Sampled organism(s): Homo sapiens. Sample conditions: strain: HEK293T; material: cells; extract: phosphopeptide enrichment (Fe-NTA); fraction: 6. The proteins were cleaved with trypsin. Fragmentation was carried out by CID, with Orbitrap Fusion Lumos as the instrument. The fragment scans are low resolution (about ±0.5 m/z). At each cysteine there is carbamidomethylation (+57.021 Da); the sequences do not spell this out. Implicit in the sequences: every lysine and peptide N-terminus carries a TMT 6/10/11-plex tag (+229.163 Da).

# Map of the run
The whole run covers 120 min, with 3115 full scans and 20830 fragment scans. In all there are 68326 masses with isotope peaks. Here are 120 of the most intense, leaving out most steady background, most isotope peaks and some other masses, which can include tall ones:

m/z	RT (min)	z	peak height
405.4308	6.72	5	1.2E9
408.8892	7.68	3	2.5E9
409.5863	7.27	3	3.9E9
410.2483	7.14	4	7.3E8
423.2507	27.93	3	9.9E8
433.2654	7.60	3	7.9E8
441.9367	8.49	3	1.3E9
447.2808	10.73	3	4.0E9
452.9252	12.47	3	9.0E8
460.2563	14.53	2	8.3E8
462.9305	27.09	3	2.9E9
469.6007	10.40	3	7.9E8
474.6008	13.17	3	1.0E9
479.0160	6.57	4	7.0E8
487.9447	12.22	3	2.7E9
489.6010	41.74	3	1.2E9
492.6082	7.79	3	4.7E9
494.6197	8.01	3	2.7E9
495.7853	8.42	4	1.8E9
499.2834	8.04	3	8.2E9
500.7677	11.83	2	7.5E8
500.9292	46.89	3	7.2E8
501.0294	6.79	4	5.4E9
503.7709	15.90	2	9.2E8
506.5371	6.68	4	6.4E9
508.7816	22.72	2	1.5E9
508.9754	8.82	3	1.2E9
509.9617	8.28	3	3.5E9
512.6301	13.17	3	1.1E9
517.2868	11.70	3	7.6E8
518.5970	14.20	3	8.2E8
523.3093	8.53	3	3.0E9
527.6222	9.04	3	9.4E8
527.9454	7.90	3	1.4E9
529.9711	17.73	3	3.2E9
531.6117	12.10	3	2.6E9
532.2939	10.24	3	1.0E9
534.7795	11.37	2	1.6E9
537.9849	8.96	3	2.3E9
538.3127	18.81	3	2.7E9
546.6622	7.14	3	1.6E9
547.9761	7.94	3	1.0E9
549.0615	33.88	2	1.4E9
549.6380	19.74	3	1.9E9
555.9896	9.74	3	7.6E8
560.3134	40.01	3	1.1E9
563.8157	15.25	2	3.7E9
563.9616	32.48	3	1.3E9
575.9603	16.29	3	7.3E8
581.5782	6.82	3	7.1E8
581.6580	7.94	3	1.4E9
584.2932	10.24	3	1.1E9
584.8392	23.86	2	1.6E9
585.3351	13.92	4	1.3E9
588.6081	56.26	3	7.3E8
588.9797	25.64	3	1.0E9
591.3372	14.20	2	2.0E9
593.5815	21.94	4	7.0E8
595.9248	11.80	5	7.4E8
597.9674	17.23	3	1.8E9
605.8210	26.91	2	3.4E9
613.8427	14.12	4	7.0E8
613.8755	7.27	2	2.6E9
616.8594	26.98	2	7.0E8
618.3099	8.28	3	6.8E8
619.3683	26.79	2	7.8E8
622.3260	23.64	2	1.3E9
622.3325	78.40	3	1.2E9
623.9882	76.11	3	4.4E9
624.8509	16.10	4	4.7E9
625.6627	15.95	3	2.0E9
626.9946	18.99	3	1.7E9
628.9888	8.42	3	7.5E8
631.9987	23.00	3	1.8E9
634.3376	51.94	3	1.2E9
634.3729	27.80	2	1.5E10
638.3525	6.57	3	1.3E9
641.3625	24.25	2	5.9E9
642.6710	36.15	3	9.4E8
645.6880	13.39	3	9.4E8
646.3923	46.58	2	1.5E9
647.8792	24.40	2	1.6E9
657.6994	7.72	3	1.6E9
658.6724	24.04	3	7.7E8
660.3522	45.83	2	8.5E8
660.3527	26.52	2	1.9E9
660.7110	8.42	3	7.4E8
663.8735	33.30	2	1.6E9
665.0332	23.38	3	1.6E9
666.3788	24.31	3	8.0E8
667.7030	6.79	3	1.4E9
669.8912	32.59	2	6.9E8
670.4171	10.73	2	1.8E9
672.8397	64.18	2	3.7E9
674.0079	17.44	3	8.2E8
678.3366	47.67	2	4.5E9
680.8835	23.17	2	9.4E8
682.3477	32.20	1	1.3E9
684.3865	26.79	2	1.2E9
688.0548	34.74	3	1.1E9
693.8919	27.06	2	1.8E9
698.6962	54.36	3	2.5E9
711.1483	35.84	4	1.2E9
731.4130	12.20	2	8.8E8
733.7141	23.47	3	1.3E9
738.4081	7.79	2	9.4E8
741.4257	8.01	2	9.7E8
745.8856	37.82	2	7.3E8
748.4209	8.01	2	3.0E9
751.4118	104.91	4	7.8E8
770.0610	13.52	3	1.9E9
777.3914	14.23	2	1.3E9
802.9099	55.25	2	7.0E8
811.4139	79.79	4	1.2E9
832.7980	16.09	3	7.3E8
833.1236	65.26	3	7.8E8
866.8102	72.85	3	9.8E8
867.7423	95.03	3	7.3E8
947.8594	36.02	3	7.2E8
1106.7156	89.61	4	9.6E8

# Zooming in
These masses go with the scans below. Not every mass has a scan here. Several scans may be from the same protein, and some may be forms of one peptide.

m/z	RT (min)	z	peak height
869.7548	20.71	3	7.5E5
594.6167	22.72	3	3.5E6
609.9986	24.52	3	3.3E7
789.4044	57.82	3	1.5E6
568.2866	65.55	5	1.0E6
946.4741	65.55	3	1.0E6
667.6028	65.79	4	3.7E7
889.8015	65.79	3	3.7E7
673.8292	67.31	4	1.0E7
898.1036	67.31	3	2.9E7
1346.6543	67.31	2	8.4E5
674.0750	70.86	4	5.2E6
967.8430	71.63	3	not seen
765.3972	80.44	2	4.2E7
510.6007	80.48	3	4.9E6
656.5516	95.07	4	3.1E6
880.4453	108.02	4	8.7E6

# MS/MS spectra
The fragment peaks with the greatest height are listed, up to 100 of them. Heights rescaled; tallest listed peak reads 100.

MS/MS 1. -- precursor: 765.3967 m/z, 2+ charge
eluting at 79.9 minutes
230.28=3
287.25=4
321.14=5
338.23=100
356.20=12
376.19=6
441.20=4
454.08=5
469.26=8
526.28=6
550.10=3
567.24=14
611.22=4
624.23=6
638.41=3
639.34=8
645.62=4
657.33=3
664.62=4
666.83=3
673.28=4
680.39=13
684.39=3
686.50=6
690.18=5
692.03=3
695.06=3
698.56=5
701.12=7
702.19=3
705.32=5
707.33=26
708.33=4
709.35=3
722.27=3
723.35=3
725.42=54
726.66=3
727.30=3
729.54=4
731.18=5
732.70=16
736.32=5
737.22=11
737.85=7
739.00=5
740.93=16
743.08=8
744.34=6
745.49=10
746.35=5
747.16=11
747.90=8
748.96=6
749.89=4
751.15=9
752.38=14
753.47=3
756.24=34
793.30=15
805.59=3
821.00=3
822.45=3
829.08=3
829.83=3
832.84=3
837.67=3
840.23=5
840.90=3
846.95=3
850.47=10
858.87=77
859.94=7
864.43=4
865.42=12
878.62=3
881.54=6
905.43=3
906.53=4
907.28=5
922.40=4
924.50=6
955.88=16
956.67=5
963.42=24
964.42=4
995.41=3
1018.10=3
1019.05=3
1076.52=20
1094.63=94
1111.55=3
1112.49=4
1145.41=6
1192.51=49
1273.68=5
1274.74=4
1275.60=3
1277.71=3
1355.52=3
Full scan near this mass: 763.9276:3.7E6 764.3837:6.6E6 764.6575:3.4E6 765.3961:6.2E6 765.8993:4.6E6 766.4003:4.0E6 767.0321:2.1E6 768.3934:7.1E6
Candidate: GS(+79.97)LGILLGGDYR (confidence 0.99)
Protein: Angiomotin (AMOT, Q4VCS5)
Explained peaks:
ion	m/z
b1	287.25
y2-NH3	321.14
y2	338.23
b2-H3PO4	356.20
b2	454.08
b3-H3PO4	469.26
b4-H3PO4	526.28
y5 or b3	567.24
b4	624.23
b5-H3PO4	639.34
y6	680.39
b5	737.22
b6-H3PO4	752.38
b6-H3PO4 iso1	753.47
p-H2O(2+)	756.24
y7	793.30
b6	850.47
b7-H3PO4	865.42
y8	906.53
b8-H3PO4	922.40
y9 or b7	963.42
y10	1076.52
b10-H3PO4	1094.63
y11-H3PO4	1145.41
b10	1192.51
b11	1355.52

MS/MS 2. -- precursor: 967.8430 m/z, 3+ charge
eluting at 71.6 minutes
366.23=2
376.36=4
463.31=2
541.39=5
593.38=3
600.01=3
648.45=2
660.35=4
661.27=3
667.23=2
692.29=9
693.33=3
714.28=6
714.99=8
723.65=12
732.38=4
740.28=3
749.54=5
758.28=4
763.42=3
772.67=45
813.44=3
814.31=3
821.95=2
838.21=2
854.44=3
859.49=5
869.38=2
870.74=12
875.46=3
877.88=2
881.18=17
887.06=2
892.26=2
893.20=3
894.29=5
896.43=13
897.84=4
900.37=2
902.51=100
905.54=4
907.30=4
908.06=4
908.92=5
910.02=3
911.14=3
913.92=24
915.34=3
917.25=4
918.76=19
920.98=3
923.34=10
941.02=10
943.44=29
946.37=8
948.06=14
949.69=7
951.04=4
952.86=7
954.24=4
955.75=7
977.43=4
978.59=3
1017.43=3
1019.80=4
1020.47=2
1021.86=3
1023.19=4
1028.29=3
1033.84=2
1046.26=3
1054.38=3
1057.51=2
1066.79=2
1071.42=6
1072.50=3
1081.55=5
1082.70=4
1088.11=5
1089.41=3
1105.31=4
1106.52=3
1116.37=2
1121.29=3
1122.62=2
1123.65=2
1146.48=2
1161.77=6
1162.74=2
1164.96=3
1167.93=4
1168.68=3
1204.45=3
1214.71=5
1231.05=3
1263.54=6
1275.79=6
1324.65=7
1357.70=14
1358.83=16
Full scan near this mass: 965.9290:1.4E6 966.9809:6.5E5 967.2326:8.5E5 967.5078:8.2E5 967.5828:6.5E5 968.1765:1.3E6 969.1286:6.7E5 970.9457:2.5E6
Candidate: AEYVPSTPSPVPPST(+79.97)PLLSAHSK with an M+1 precursor (confidence 0.75); or AEYVPSTPSPVPPS(+79.97)TPLLSAHSK with an M+1 precursor (confidence 0.20)
Too few site-determining ions to place the modification firmly.
Protein: Angiomotin (AMOT, Q4VCS5)
Explained peaks (top candidate):
ion	m/z
y1	376.36
y2	463.31
b3	593.38
b4	692.29
b4 iso1	693.33
y11-H2O(2+)	714.99
y12-H3PO4(2+) or y11(2+)	723.65
y12(2+)	772.67
y14(2+)	870.74
y15(2+) or y16-H3PO4(2+)	913.92
b7	977.43
b7 iso1	978.59
b11	1357.70

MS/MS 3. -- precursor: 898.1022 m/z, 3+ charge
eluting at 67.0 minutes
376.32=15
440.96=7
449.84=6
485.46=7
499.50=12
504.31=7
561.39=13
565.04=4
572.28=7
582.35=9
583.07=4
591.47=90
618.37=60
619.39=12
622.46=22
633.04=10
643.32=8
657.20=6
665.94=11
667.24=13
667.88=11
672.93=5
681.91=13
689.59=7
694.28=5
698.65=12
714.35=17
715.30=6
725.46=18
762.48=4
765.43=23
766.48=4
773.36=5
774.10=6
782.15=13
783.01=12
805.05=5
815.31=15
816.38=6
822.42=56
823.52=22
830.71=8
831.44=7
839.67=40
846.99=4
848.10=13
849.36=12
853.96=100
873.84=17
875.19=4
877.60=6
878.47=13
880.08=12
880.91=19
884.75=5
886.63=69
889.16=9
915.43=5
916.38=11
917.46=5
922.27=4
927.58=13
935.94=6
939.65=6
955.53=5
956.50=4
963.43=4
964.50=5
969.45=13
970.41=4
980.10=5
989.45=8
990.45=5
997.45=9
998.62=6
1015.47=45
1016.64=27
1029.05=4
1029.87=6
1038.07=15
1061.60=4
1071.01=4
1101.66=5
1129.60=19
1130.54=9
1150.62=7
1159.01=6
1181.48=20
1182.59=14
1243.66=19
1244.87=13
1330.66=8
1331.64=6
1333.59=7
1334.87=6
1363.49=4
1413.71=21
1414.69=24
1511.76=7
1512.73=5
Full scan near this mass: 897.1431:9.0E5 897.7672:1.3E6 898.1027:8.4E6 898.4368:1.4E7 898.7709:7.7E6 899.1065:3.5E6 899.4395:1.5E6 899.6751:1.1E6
Candidate: IGGDAATTVNNST(+79.97)PDFGFGGQK (confidence 0.98)
Protein: Far upstream element-binding protein 2 (KHSRP, Q92945)
Explained peaks:
ion	m/z
y1	376.32
y2	504.31
y3	561.39
b4	572.28
y9(2+)	591.47
y4	618.37
y4 iso1	619.39
b11(2+)	622.46
y10-H3PO4(2+)	633.04
b5	643.32
b12(2+)	665.94
y10(2+)	681.91
b6	714.35
b6 iso1	715.30
y11(2+)	725.46
y5	765.43
y5 iso1	766.48
b14(2+)	805.05
b7	815.31
b7 iso1	816.38
y6	822.42
y6 iso1	823.52
y13(2+)	839.67
y14-H2O(2+)	880.08
y14(2+)	889.16
b17-H3PO4(2+)	915.43
b8	916.38
b8 iso1	917.46
b16(2+)	935.94
y15(2+)	939.65
b17(2+)	964.50
y7	969.45
y7 iso1	970.41
b9-H2O	997.45
b9-H2O iso1	998.62
b9	1015.47
b9 iso1	1016.64
b18(2+)	1038.07
b10	1129.60
b10 iso1	1130.54
b21(2+)	1159.01
y9	1181.48
y9 iso1	1182.59
b11	1243.66
b12	1330.66
b12 iso1	1331.64
b13-H3PO4	1413.71
b13	1511.76
b13 iso1	1512.73

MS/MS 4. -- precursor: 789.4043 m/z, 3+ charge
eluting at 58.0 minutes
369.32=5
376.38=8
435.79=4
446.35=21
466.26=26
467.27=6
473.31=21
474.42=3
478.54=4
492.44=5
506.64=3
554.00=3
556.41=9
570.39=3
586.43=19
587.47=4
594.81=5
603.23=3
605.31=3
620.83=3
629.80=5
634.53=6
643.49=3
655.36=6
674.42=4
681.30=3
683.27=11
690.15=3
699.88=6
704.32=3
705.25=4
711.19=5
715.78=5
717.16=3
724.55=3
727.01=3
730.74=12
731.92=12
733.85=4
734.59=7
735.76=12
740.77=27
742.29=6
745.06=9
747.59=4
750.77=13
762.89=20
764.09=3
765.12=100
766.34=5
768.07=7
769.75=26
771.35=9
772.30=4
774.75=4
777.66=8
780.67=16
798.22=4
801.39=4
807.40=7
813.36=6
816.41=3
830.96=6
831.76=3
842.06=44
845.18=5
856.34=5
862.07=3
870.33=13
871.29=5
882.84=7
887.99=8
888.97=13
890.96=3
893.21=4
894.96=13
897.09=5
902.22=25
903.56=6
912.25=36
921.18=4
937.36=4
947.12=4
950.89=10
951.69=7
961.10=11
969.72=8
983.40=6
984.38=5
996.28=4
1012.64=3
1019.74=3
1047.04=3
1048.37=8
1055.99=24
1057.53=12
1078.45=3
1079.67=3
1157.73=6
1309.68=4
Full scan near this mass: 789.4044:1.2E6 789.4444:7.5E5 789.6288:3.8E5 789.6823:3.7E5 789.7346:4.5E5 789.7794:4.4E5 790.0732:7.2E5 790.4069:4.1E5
Candidate: LASQGDSISS(+79.97)QLGPIHPPPR (confidence 0.50); or LASQGDSIS(+79.97)SQLGPIHPPPR (confidence 0.45)
Too few site-determining ions to place the modification firmly.
Protein: Far upstream element-binding protein 2 (KHSRP, Q92945)
Explained peaks (top candidate):
ion	m/z
y3	369.32
y4	466.26
y4 iso1	467.27
a3	473.31
y10(2+)	556.41
y5-NH3	586.43
y5-NH3 iso1	587.47
y12(2+) or b11-H2O(2+)	683.27
b6	801.39
y8 or b7-H2O	870.33
b16-H3PO4(2+)	902.22
b16(2+) or b17-H3PO4(2+)	950.89
b18(2+)	1048.37

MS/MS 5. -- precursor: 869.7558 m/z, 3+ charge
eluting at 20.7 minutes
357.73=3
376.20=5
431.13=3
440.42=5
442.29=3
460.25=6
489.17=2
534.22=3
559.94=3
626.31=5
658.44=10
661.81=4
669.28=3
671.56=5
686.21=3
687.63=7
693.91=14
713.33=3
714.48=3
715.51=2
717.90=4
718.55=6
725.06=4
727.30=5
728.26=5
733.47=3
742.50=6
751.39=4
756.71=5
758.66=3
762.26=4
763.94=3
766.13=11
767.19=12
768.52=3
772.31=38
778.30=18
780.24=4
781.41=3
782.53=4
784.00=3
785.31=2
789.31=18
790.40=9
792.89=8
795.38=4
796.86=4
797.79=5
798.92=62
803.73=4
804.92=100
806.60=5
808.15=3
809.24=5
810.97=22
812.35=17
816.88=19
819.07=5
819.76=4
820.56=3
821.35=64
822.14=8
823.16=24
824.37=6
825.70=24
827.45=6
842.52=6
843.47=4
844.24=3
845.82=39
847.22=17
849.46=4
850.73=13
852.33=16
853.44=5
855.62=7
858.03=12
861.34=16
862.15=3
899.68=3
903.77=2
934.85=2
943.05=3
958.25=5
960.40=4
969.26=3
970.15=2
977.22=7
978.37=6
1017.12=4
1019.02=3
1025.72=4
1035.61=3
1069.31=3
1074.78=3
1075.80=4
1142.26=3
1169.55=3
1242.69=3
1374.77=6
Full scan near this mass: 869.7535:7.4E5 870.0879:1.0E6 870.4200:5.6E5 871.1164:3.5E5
Candidate: no reliable match

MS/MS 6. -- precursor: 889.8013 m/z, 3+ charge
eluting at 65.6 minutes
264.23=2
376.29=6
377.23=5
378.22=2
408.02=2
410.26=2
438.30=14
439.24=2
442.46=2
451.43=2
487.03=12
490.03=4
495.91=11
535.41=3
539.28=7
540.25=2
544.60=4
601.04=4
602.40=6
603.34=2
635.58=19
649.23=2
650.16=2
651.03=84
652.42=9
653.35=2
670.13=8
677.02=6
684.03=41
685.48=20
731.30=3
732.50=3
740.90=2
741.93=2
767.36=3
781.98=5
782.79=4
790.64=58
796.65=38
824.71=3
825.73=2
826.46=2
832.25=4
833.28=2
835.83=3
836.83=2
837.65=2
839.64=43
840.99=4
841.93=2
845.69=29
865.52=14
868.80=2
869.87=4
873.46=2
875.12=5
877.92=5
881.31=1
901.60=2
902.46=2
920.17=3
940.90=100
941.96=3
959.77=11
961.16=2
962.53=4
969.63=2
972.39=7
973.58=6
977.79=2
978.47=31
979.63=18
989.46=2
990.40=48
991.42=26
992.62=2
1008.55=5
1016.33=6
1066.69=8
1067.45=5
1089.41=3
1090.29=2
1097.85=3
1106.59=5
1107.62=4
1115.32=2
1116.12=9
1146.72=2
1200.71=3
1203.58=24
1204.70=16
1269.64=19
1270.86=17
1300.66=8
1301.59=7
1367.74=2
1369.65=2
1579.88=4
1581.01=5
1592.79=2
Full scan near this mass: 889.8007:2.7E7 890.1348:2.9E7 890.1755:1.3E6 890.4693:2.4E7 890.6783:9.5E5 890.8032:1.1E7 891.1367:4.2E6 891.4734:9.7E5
Candidate: AHPPVTSAPLS(+79.97)PPQPNDLYK (confidence 0.99)
Protein: Angiomotin (AMOT, Q4VCS5)
Explained peaks:
ion	m/z
y1	376.29
a2	410.26
b2	438.30
b2 iso1	439.24
b8(2+)	495.91
b3	535.41
y2	539.28
y2 iso1	540.25
b11-H3PO4(2+)	635.58
y9(2+)	651.03
y3	652.42
y3 iso1	653.35
b12-H3PO4(2+)	684.03
y10-H3PO4(2+)	685.48
b5	731.30
y4	767.36
y11(2+) or y12-H3PO4(2+)	790.64
b14-H3PO4(2+)	796.65
y12(2+)	839.64
b14(2+)	845.69
y13(2+)	875.12
y15-H3PO4(2+)	920.17
b17-H3PO4(2+) or y15-H2O(2+)	959.77
b8-H2O	972.39
y6	978.47
y6 iso1	979.63
b8	990.40
b8 iso1	991.42
b17(2+)	1008.55
b18-H3PO4(2+)	1016.33
y18-H3PO4(2+) or y17(2+)	1066.69
b19-H3PO4(2+)	1097.85
y7	1106.59
y7 iso1	1107.62
b19(2+)	1146.72
b10	1200.71
y8	1203.58
y8 iso1	1204.70
b11-H3PO4	1269.64
y9	1300.66
y9 iso1	1301.59
b11	1367.74
y10-H3PO4	1369.65
y12-H3PO4	1579.88

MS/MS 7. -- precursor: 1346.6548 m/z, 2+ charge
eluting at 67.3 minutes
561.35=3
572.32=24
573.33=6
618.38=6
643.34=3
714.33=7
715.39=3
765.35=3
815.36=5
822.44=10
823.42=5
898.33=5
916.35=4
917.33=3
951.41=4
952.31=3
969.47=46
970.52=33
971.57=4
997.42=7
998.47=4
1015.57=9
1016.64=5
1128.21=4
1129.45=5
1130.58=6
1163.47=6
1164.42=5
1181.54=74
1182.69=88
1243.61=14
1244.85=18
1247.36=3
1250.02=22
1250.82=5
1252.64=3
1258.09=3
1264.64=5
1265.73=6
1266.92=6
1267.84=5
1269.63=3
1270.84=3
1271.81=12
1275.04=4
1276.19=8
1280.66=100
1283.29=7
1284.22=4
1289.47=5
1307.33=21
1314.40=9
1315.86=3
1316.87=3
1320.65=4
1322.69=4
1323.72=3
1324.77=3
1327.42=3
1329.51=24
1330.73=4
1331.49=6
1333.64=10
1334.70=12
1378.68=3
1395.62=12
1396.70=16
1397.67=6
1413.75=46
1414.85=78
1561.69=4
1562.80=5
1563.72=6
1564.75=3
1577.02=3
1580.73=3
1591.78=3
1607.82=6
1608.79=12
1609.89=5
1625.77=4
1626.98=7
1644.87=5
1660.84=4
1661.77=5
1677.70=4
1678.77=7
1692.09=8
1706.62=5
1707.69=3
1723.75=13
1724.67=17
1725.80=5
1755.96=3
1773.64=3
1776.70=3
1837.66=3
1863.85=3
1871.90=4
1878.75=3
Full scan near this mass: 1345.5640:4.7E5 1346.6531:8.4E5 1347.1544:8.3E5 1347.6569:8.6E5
The same neutral mass as scan 3, at another charge and at about the same time. Shared peaks include that scan's b9, b11, y3, y4, y5, y6, y7 and y9.
Candidate: IGGDAATTVNNST(+79.97)PDFGFGGQK (confidence 0.98)
Protein: Far upstream element-binding protein 2 (KHSRP, Q92945)
Explained peaks:
ion	m/z
y3	561.35
b4	572.32
b4 iso1	573.33
y4	618.38
b5	643.34
b6	714.33
b6 iso1	715.39
y5	765.35
b7	815.36
y6	822.44
y6 iso1	823.42
y7	969.47
y7 iso1	970.52
b9	1015.57
b9 iso1	1016.64
y9	1181.54
b11	1243.61
y10-H3PO4	1264.64
b13-H3PO4	1413.75
y12	1563.72
y12 iso1	1564.75
a14	1580.73
b14-NH3	1591.78
b14	1608.79
b14 iso1	1609.89
b15-H3PO4	1625.77
y13	1677.70
y14-H3PO4	1678.77
b15	1723.75
b15 iso1	1724.67
y14	1776.70

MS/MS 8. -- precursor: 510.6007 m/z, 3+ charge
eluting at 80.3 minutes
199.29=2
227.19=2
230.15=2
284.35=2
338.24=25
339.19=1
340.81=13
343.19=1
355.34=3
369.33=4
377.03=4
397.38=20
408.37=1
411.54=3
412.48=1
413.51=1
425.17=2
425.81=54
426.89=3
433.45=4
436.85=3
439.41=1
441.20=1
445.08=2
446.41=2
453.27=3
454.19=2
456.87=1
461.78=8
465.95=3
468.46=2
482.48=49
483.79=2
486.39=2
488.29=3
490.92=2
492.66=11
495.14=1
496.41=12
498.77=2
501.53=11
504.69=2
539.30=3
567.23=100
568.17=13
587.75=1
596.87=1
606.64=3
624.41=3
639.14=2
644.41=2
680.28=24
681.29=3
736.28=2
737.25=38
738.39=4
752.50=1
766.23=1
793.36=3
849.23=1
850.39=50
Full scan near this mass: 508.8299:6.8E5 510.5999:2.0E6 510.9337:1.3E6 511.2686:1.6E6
The same neutral mass as scan 1, at another charge and at about the same time. Shared peaks include scan 1's b5, b6, y2, y6 and y7.
Candidate: GS(+79.97)LGILLGGDYR (confidence 0.99)
Protein: Angiomotin (AMOT, Q4VCS5)
Explained peaks:
ion	m/z
y3(2+)	227.19
y2	338.24
y6(2+)	340.81
y7(2+)	397.38
b6(2+)	425.81
b7-H3PO4(2+)	433.45
y3	453.27
b8-H3PO4(2+)	461.78
b7(2+) or y9(2+)	482.48
y5 or b3	567.23
y6	680.28
y6 iso1	681.29
b5	737.25
b5 iso1	738.39
y7	793.36
b6	850.39

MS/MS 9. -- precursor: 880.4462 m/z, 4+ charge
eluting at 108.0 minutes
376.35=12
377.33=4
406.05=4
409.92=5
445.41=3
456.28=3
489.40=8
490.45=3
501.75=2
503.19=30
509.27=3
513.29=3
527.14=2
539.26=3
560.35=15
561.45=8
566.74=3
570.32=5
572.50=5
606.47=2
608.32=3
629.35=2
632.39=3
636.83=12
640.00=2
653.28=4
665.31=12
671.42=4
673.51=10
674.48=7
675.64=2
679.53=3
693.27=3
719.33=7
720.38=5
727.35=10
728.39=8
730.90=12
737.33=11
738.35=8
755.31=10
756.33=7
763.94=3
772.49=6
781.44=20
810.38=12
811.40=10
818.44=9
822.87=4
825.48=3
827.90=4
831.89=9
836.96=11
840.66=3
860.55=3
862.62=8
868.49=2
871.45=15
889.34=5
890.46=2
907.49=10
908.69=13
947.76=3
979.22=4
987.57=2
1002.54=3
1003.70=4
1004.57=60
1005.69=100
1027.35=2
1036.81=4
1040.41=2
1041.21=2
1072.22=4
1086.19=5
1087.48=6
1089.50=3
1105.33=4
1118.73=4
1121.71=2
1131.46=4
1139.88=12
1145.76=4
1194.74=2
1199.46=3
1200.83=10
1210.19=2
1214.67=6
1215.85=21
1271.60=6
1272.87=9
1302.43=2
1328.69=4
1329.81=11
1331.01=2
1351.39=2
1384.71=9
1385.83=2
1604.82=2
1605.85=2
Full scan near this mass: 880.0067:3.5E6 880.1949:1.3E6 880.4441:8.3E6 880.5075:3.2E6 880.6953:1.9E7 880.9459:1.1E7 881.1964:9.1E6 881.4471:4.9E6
Candidate: LAAFADALEFADEEKES(+79.97)PVEFTGHK (confidence 0.85)
Protein: Polynucleotide 5'-hydroxyl-kinase NOL9 (NOL9, Q5SY16)
Explained peaks:
ion	m/z
y1	376.35
y1 iso1	377.33
y2	513.29
y3	570.32
b4	632.39
y12-H2O(3+)	636.83
y5 or b6	818.44
b7-H2O	871.45
y13-H3PO4(2+)	979.22
b8	1002.54
y15-H3PO4(2+)	1072.22
b17-H3PO4(2+)	1139.88
y16-H3PO4(2+)	1145.76
y16(2+)	1194.74
y17-H3PO4(2+)	1210.19

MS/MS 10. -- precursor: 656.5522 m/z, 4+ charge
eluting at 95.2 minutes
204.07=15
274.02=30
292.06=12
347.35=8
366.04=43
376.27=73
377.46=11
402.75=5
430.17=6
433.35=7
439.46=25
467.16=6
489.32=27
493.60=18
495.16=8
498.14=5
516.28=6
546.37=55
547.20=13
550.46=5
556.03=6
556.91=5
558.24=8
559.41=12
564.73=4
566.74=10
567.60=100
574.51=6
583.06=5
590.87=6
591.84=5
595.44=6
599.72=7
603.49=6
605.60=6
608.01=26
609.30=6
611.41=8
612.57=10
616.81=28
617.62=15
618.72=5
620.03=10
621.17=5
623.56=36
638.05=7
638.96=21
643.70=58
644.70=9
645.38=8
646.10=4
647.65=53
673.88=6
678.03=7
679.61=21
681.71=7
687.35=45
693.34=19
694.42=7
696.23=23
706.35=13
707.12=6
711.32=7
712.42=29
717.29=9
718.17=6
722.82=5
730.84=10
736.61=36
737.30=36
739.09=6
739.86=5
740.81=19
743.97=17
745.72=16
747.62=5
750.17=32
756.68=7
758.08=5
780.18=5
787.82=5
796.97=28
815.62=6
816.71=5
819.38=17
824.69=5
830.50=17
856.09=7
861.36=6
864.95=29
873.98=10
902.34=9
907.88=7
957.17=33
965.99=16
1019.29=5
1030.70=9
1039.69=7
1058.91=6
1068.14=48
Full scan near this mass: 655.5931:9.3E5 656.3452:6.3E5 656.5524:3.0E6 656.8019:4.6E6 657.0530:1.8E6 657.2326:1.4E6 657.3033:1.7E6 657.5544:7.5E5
Candidate: unidentified

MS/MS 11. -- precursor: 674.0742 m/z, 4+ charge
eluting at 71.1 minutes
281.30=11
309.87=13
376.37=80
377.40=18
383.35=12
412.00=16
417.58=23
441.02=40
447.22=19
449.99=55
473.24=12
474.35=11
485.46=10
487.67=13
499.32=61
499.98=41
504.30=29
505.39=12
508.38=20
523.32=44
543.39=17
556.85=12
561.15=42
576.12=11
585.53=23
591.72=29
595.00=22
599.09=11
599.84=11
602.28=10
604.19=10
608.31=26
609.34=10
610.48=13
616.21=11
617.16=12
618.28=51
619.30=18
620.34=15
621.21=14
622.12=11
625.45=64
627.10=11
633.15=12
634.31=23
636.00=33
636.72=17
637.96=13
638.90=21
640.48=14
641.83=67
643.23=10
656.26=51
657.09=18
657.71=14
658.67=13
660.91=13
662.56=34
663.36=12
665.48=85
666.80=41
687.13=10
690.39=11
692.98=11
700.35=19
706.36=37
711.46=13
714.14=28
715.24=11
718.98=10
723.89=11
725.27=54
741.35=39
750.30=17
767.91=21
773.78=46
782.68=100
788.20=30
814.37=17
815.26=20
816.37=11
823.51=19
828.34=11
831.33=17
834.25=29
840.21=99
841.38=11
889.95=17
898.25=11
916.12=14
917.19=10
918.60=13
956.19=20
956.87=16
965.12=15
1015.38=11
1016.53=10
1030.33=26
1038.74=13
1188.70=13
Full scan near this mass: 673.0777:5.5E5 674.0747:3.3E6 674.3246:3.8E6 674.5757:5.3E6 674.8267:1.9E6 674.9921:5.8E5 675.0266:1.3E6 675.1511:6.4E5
Candidate: IGGDAATTVNN(+0.98)S(+79.97)TPDFGFGGQK (confidence 0.45); or IGGDAATTVN(+0.98)NS(+79.97)TPDFGFGGQK (confidence 0.40)
Protein: Far upstream element-binding protein 2 (KHSRP, Q92945)
Explained peaks (top candidate):
ion	m/z
y1	376.37
y1 iso1	377.40
y2	504.30
y2 iso1	505.39
y3	561.15
y4	618.28
y4 iso1	619.30
y10(2+)	641.83
b5	643.23
b12(2+)	706.36
y11(2+)	725.27
y12(2+)	782.68
b7	815.26
b7 iso1	816.37
y13(2+)	840.21
b17-H3PO4(2+)	916.12
b17(2+)	965.12
b9	1015.38
b18(2+)	1038.74

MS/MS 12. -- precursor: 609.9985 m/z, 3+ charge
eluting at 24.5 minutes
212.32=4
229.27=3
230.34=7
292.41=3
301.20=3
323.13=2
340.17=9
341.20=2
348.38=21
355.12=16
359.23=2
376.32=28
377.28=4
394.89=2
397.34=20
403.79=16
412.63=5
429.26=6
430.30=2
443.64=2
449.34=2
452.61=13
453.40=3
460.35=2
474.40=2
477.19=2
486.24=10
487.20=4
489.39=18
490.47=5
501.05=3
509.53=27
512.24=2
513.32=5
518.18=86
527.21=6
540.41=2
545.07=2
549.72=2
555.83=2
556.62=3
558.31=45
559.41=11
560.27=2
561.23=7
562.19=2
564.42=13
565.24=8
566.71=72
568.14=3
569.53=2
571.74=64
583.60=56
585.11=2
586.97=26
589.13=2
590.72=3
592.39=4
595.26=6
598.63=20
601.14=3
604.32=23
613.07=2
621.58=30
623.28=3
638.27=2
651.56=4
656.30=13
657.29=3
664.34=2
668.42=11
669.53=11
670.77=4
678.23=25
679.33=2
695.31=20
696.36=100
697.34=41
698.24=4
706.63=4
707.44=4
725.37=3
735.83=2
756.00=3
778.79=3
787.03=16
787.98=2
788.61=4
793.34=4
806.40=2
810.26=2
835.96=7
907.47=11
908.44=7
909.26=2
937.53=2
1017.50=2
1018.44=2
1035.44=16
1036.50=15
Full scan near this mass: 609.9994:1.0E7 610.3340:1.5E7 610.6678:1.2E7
Candidate: AQGPLPNQHS(+79.97)LK (confidence 0.99)
Protein: Angiomotin (AMOT, Q4VCS5)
Explained peaks:
ion	m/z
b1	301.20
y4-H3PO4(2+)	348.38
y1	376.32
y1 iso1	377.28
b6(2+) or y4(2+)	397.34
b2	429.26
b2 iso1	430.30
b3	486.24
b3 iso1	487.20
y2	489.39
y2 iso1	490.47
y6(2+) or b8(2+)	518.18
y3-H3PO4	558.31
y3-H3PO4 iso1	559.41
y7(2+)	566.71
b9(2+)	586.97
p-H2O(3+)	604.32
b10-H3PO4(2+)	621.58
y3	656.30
y3 iso1	657.29
a5	668.42
b5-H2O or b11-H3PO4(2+)	678.23
y4-H3PO4	695.31
b5	696.36
b5 iso1	697.34
b7	907.47
b7 iso1	908.44
y6-H3PO4	937.53
y6 or b8	1035.44

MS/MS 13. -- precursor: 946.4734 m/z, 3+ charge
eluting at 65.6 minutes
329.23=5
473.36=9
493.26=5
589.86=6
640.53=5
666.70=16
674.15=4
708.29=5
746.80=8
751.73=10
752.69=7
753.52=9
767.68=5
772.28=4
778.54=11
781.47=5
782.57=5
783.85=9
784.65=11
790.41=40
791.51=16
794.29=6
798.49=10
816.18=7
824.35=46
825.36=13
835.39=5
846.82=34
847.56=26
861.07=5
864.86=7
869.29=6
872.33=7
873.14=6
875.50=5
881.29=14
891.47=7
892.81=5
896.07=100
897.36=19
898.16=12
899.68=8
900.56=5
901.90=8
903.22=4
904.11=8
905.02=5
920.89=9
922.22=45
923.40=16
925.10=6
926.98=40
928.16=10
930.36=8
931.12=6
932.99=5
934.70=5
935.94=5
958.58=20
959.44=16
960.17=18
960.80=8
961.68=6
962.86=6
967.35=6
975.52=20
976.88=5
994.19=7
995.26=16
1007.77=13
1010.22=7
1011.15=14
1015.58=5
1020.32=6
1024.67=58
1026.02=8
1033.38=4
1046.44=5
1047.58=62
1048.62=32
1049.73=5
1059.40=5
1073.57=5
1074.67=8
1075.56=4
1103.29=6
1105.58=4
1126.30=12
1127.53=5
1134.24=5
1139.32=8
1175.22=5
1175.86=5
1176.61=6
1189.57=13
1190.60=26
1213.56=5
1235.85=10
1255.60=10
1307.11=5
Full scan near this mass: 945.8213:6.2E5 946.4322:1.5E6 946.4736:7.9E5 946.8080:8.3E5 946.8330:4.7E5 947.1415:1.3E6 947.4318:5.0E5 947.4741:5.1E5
Candidate: VPPAPVPCPPPS(+79.97)PGPSAVPSS(+79.97)PK (confidence 0.85); or VPPAPVPCPPPS(+79.97)PGPSAVPS(+79.97)SPK (confidence 0.15)
Too few site-determining ions to place the modification firmly.
Protein: BAG family molecular chaperone regulator 3 (BAG3, O95817)
Explained peaks (top candidate):
ion	m/z
b1	329.23
y2	473.36
y11(2+)	666.70
b12(2+)	753.52
b14-H3PO4(2+)	781.47
b6	790.41
b6 iso1	791.51
y5	824.35
y14(2+)	847.56
y15(2+)	896.07
b16(2+)	922.22
y16-H3PO4(2+)	926.98
y17-H3PO4(2+)	975.52
b18(2+)	1007.77
y17(2+)	1024.67
b8	1047.58
b8 iso1	1048.62
y19-H3PO4(2+)	1073.57

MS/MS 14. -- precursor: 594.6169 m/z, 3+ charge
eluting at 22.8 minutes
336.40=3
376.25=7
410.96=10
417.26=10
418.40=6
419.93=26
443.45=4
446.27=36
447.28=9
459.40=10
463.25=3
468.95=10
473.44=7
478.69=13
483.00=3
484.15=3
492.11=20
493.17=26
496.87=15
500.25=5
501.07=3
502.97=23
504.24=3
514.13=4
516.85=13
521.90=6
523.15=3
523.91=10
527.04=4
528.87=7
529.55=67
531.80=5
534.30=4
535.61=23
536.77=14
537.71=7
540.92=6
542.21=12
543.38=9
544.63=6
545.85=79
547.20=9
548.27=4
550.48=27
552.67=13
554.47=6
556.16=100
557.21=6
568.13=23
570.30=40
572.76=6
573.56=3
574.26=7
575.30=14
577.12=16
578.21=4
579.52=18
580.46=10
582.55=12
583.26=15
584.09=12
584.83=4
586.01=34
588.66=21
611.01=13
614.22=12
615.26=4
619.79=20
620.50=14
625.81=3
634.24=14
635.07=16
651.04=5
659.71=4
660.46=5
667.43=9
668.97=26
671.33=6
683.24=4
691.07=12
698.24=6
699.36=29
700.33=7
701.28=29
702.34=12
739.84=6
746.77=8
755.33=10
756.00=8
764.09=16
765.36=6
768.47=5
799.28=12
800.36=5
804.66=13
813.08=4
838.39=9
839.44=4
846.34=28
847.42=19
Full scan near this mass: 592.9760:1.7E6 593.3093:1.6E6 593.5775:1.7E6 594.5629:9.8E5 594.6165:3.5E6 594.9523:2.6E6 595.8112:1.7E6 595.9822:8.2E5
Candidate: TDGPVFHSNT(+79.97)LER (confidence 0.75); or TDGPVFHS(+79.97)NTLER (confidence 0.20)
Too few site-determining ions to place the modification firmly.
Protein: Angiomotin (AMOT, Q4VCS5)
Explained peaks (top candidate):
ion	m/z
y3	417.26
b2	446.27
b2 iso1	447.28
y7(2+)	468.95
b7(2+)	492.11
y4-H3PO4	500.25
y8(2+)	542.21
y5-H3PO4	614.22
y5-H3PO4 iso1	615.26
y11(2+)	668.97
b5	699.36
b5 iso1	700.33
b12-H3PO4(2+)	755.33
y6	799.28
y6 iso1	800.36
b6	846.34
b6 iso1	847.42

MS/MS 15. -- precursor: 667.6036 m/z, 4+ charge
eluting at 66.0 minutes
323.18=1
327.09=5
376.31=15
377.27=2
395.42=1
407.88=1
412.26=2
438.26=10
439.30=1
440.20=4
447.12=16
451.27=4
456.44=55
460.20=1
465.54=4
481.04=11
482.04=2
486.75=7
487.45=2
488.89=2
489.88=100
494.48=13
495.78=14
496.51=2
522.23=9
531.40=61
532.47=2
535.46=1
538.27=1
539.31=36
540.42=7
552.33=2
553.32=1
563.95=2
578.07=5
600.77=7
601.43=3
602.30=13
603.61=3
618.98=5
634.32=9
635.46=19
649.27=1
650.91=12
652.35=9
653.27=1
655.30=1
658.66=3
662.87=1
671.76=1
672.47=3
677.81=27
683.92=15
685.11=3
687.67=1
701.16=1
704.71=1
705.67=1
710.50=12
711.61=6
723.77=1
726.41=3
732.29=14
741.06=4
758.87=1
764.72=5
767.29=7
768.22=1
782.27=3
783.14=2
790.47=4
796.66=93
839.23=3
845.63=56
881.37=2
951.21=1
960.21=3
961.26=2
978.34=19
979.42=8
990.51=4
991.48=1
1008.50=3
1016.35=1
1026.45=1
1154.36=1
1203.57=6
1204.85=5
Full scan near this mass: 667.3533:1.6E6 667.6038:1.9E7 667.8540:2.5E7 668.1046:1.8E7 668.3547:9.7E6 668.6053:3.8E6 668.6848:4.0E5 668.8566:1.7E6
The same neutral mass as scan 6, in a different charge state and at about the same time. The peaks in common include that scan's b17(2+), y1, y2, y3, y4, y6, y8 and y9(2+).
Candidate: AHPPVTSAPLS(+79.97)PPQPNDLYK (confidence 0.98)
Protein: Angiomotin (AMOT, Q4VCS5)
Explained peaks:
ion	m/z
y1	376.31
y1 iso1	377.27
b2	438.26
b2 iso1	439.30
y6(2+)	489.88
b8(2+)	495.78
y2-NH3	522.23
y2	539.31
y2 iso1	540.42
b10(2+)	600.77
y8(2+)	602.30
y3-H2O	634.32
b11-H3PO4(2+) or y3-NH3	635.46
y9(2+)	650.91
y3	652.35
y3 iso1	653.27
b12-H3PO4(2+)	683.92
y4	767.29
y4 iso1	768.22
y12-H3PO4(2+)	790.47
b14-H3PO4(2+)	796.66
b14(2+)	845.63
y6	978.34
y6 iso1	979.42
b8	990.51
b8 iso1	991.48
b17(2+)	1008.50
y8	1203.57

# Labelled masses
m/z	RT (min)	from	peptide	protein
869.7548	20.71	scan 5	unassigned	-
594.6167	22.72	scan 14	TDGPVFHSNT(+79.97)LER (site uncertain)	AMOT
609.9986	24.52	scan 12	AQGPLPNQHS(+79.97)LK	AMOT
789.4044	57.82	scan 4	LASQGDSISS(+79.97)QLGPIHPPPR (site uncertain)	KHSRP
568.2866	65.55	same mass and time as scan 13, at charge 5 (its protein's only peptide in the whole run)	VPPAPVPCPPPS(+79.97)PGPSAVPSS(+79.97)PK (site uncertain)	BAG3 (rests on one peptide)
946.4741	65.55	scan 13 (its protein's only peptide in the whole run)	VPPAPVPCPPPS(+79.97)PGPSAVPSS(+79.97)PK (site uncertain)	BAG3 (rests on one peptide)
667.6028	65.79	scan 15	AHPPVTSAPLS(+79.97)PPQPNDLYK	AMOT
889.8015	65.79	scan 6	AHPPVTSAPLS(+79.97)PPQPNDLYK	AMOT
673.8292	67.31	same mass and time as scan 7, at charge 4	IGGDAATTVNNST(+79.97)PDFGFGGQK	KHSRP
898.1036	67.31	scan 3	IGGDAATTVNNST(+79.97)PDFGFGGQK	KHSRP
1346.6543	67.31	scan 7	IGGDAATTVNNST(+79.97)PDFGFGGQK	KHSRP
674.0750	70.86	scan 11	IGGDAATTVNN(+0.98)S(+79.97)TPDFGFGGQK (uncertain)	KHSRP
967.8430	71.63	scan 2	AEYVPSTPSPVPPST(+79.97)PLLSAHSK with an M+1 precursor (site uncertain)	AMOT
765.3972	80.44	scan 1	GS(+79.97)LGILLGGDYR	AMOT
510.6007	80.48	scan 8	GS(+79.97)LGILLGGDYR	AMOT
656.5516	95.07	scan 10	unassigned	-
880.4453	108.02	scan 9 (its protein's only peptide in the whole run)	LAAFADALEFADEEKES(+79.97)PVEFTGHK	NOL9 (rests on one peptide)

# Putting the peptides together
- Scans 1, 2, 6, 8, 12, 14 and 15: 5 peptides of Angiomotin (AMOT, Q4VCS5). These scans cover residues 190-209, 220-231, 822-856 and 1052-1064 of its 1084 residues.
- Scans 3, 4, 7 and 11: 2 peptides of Far upstream element-binding protein 2 (KHSRP, Q92945). These scans cover residues 88-109 and 123-142 of its 711 residues.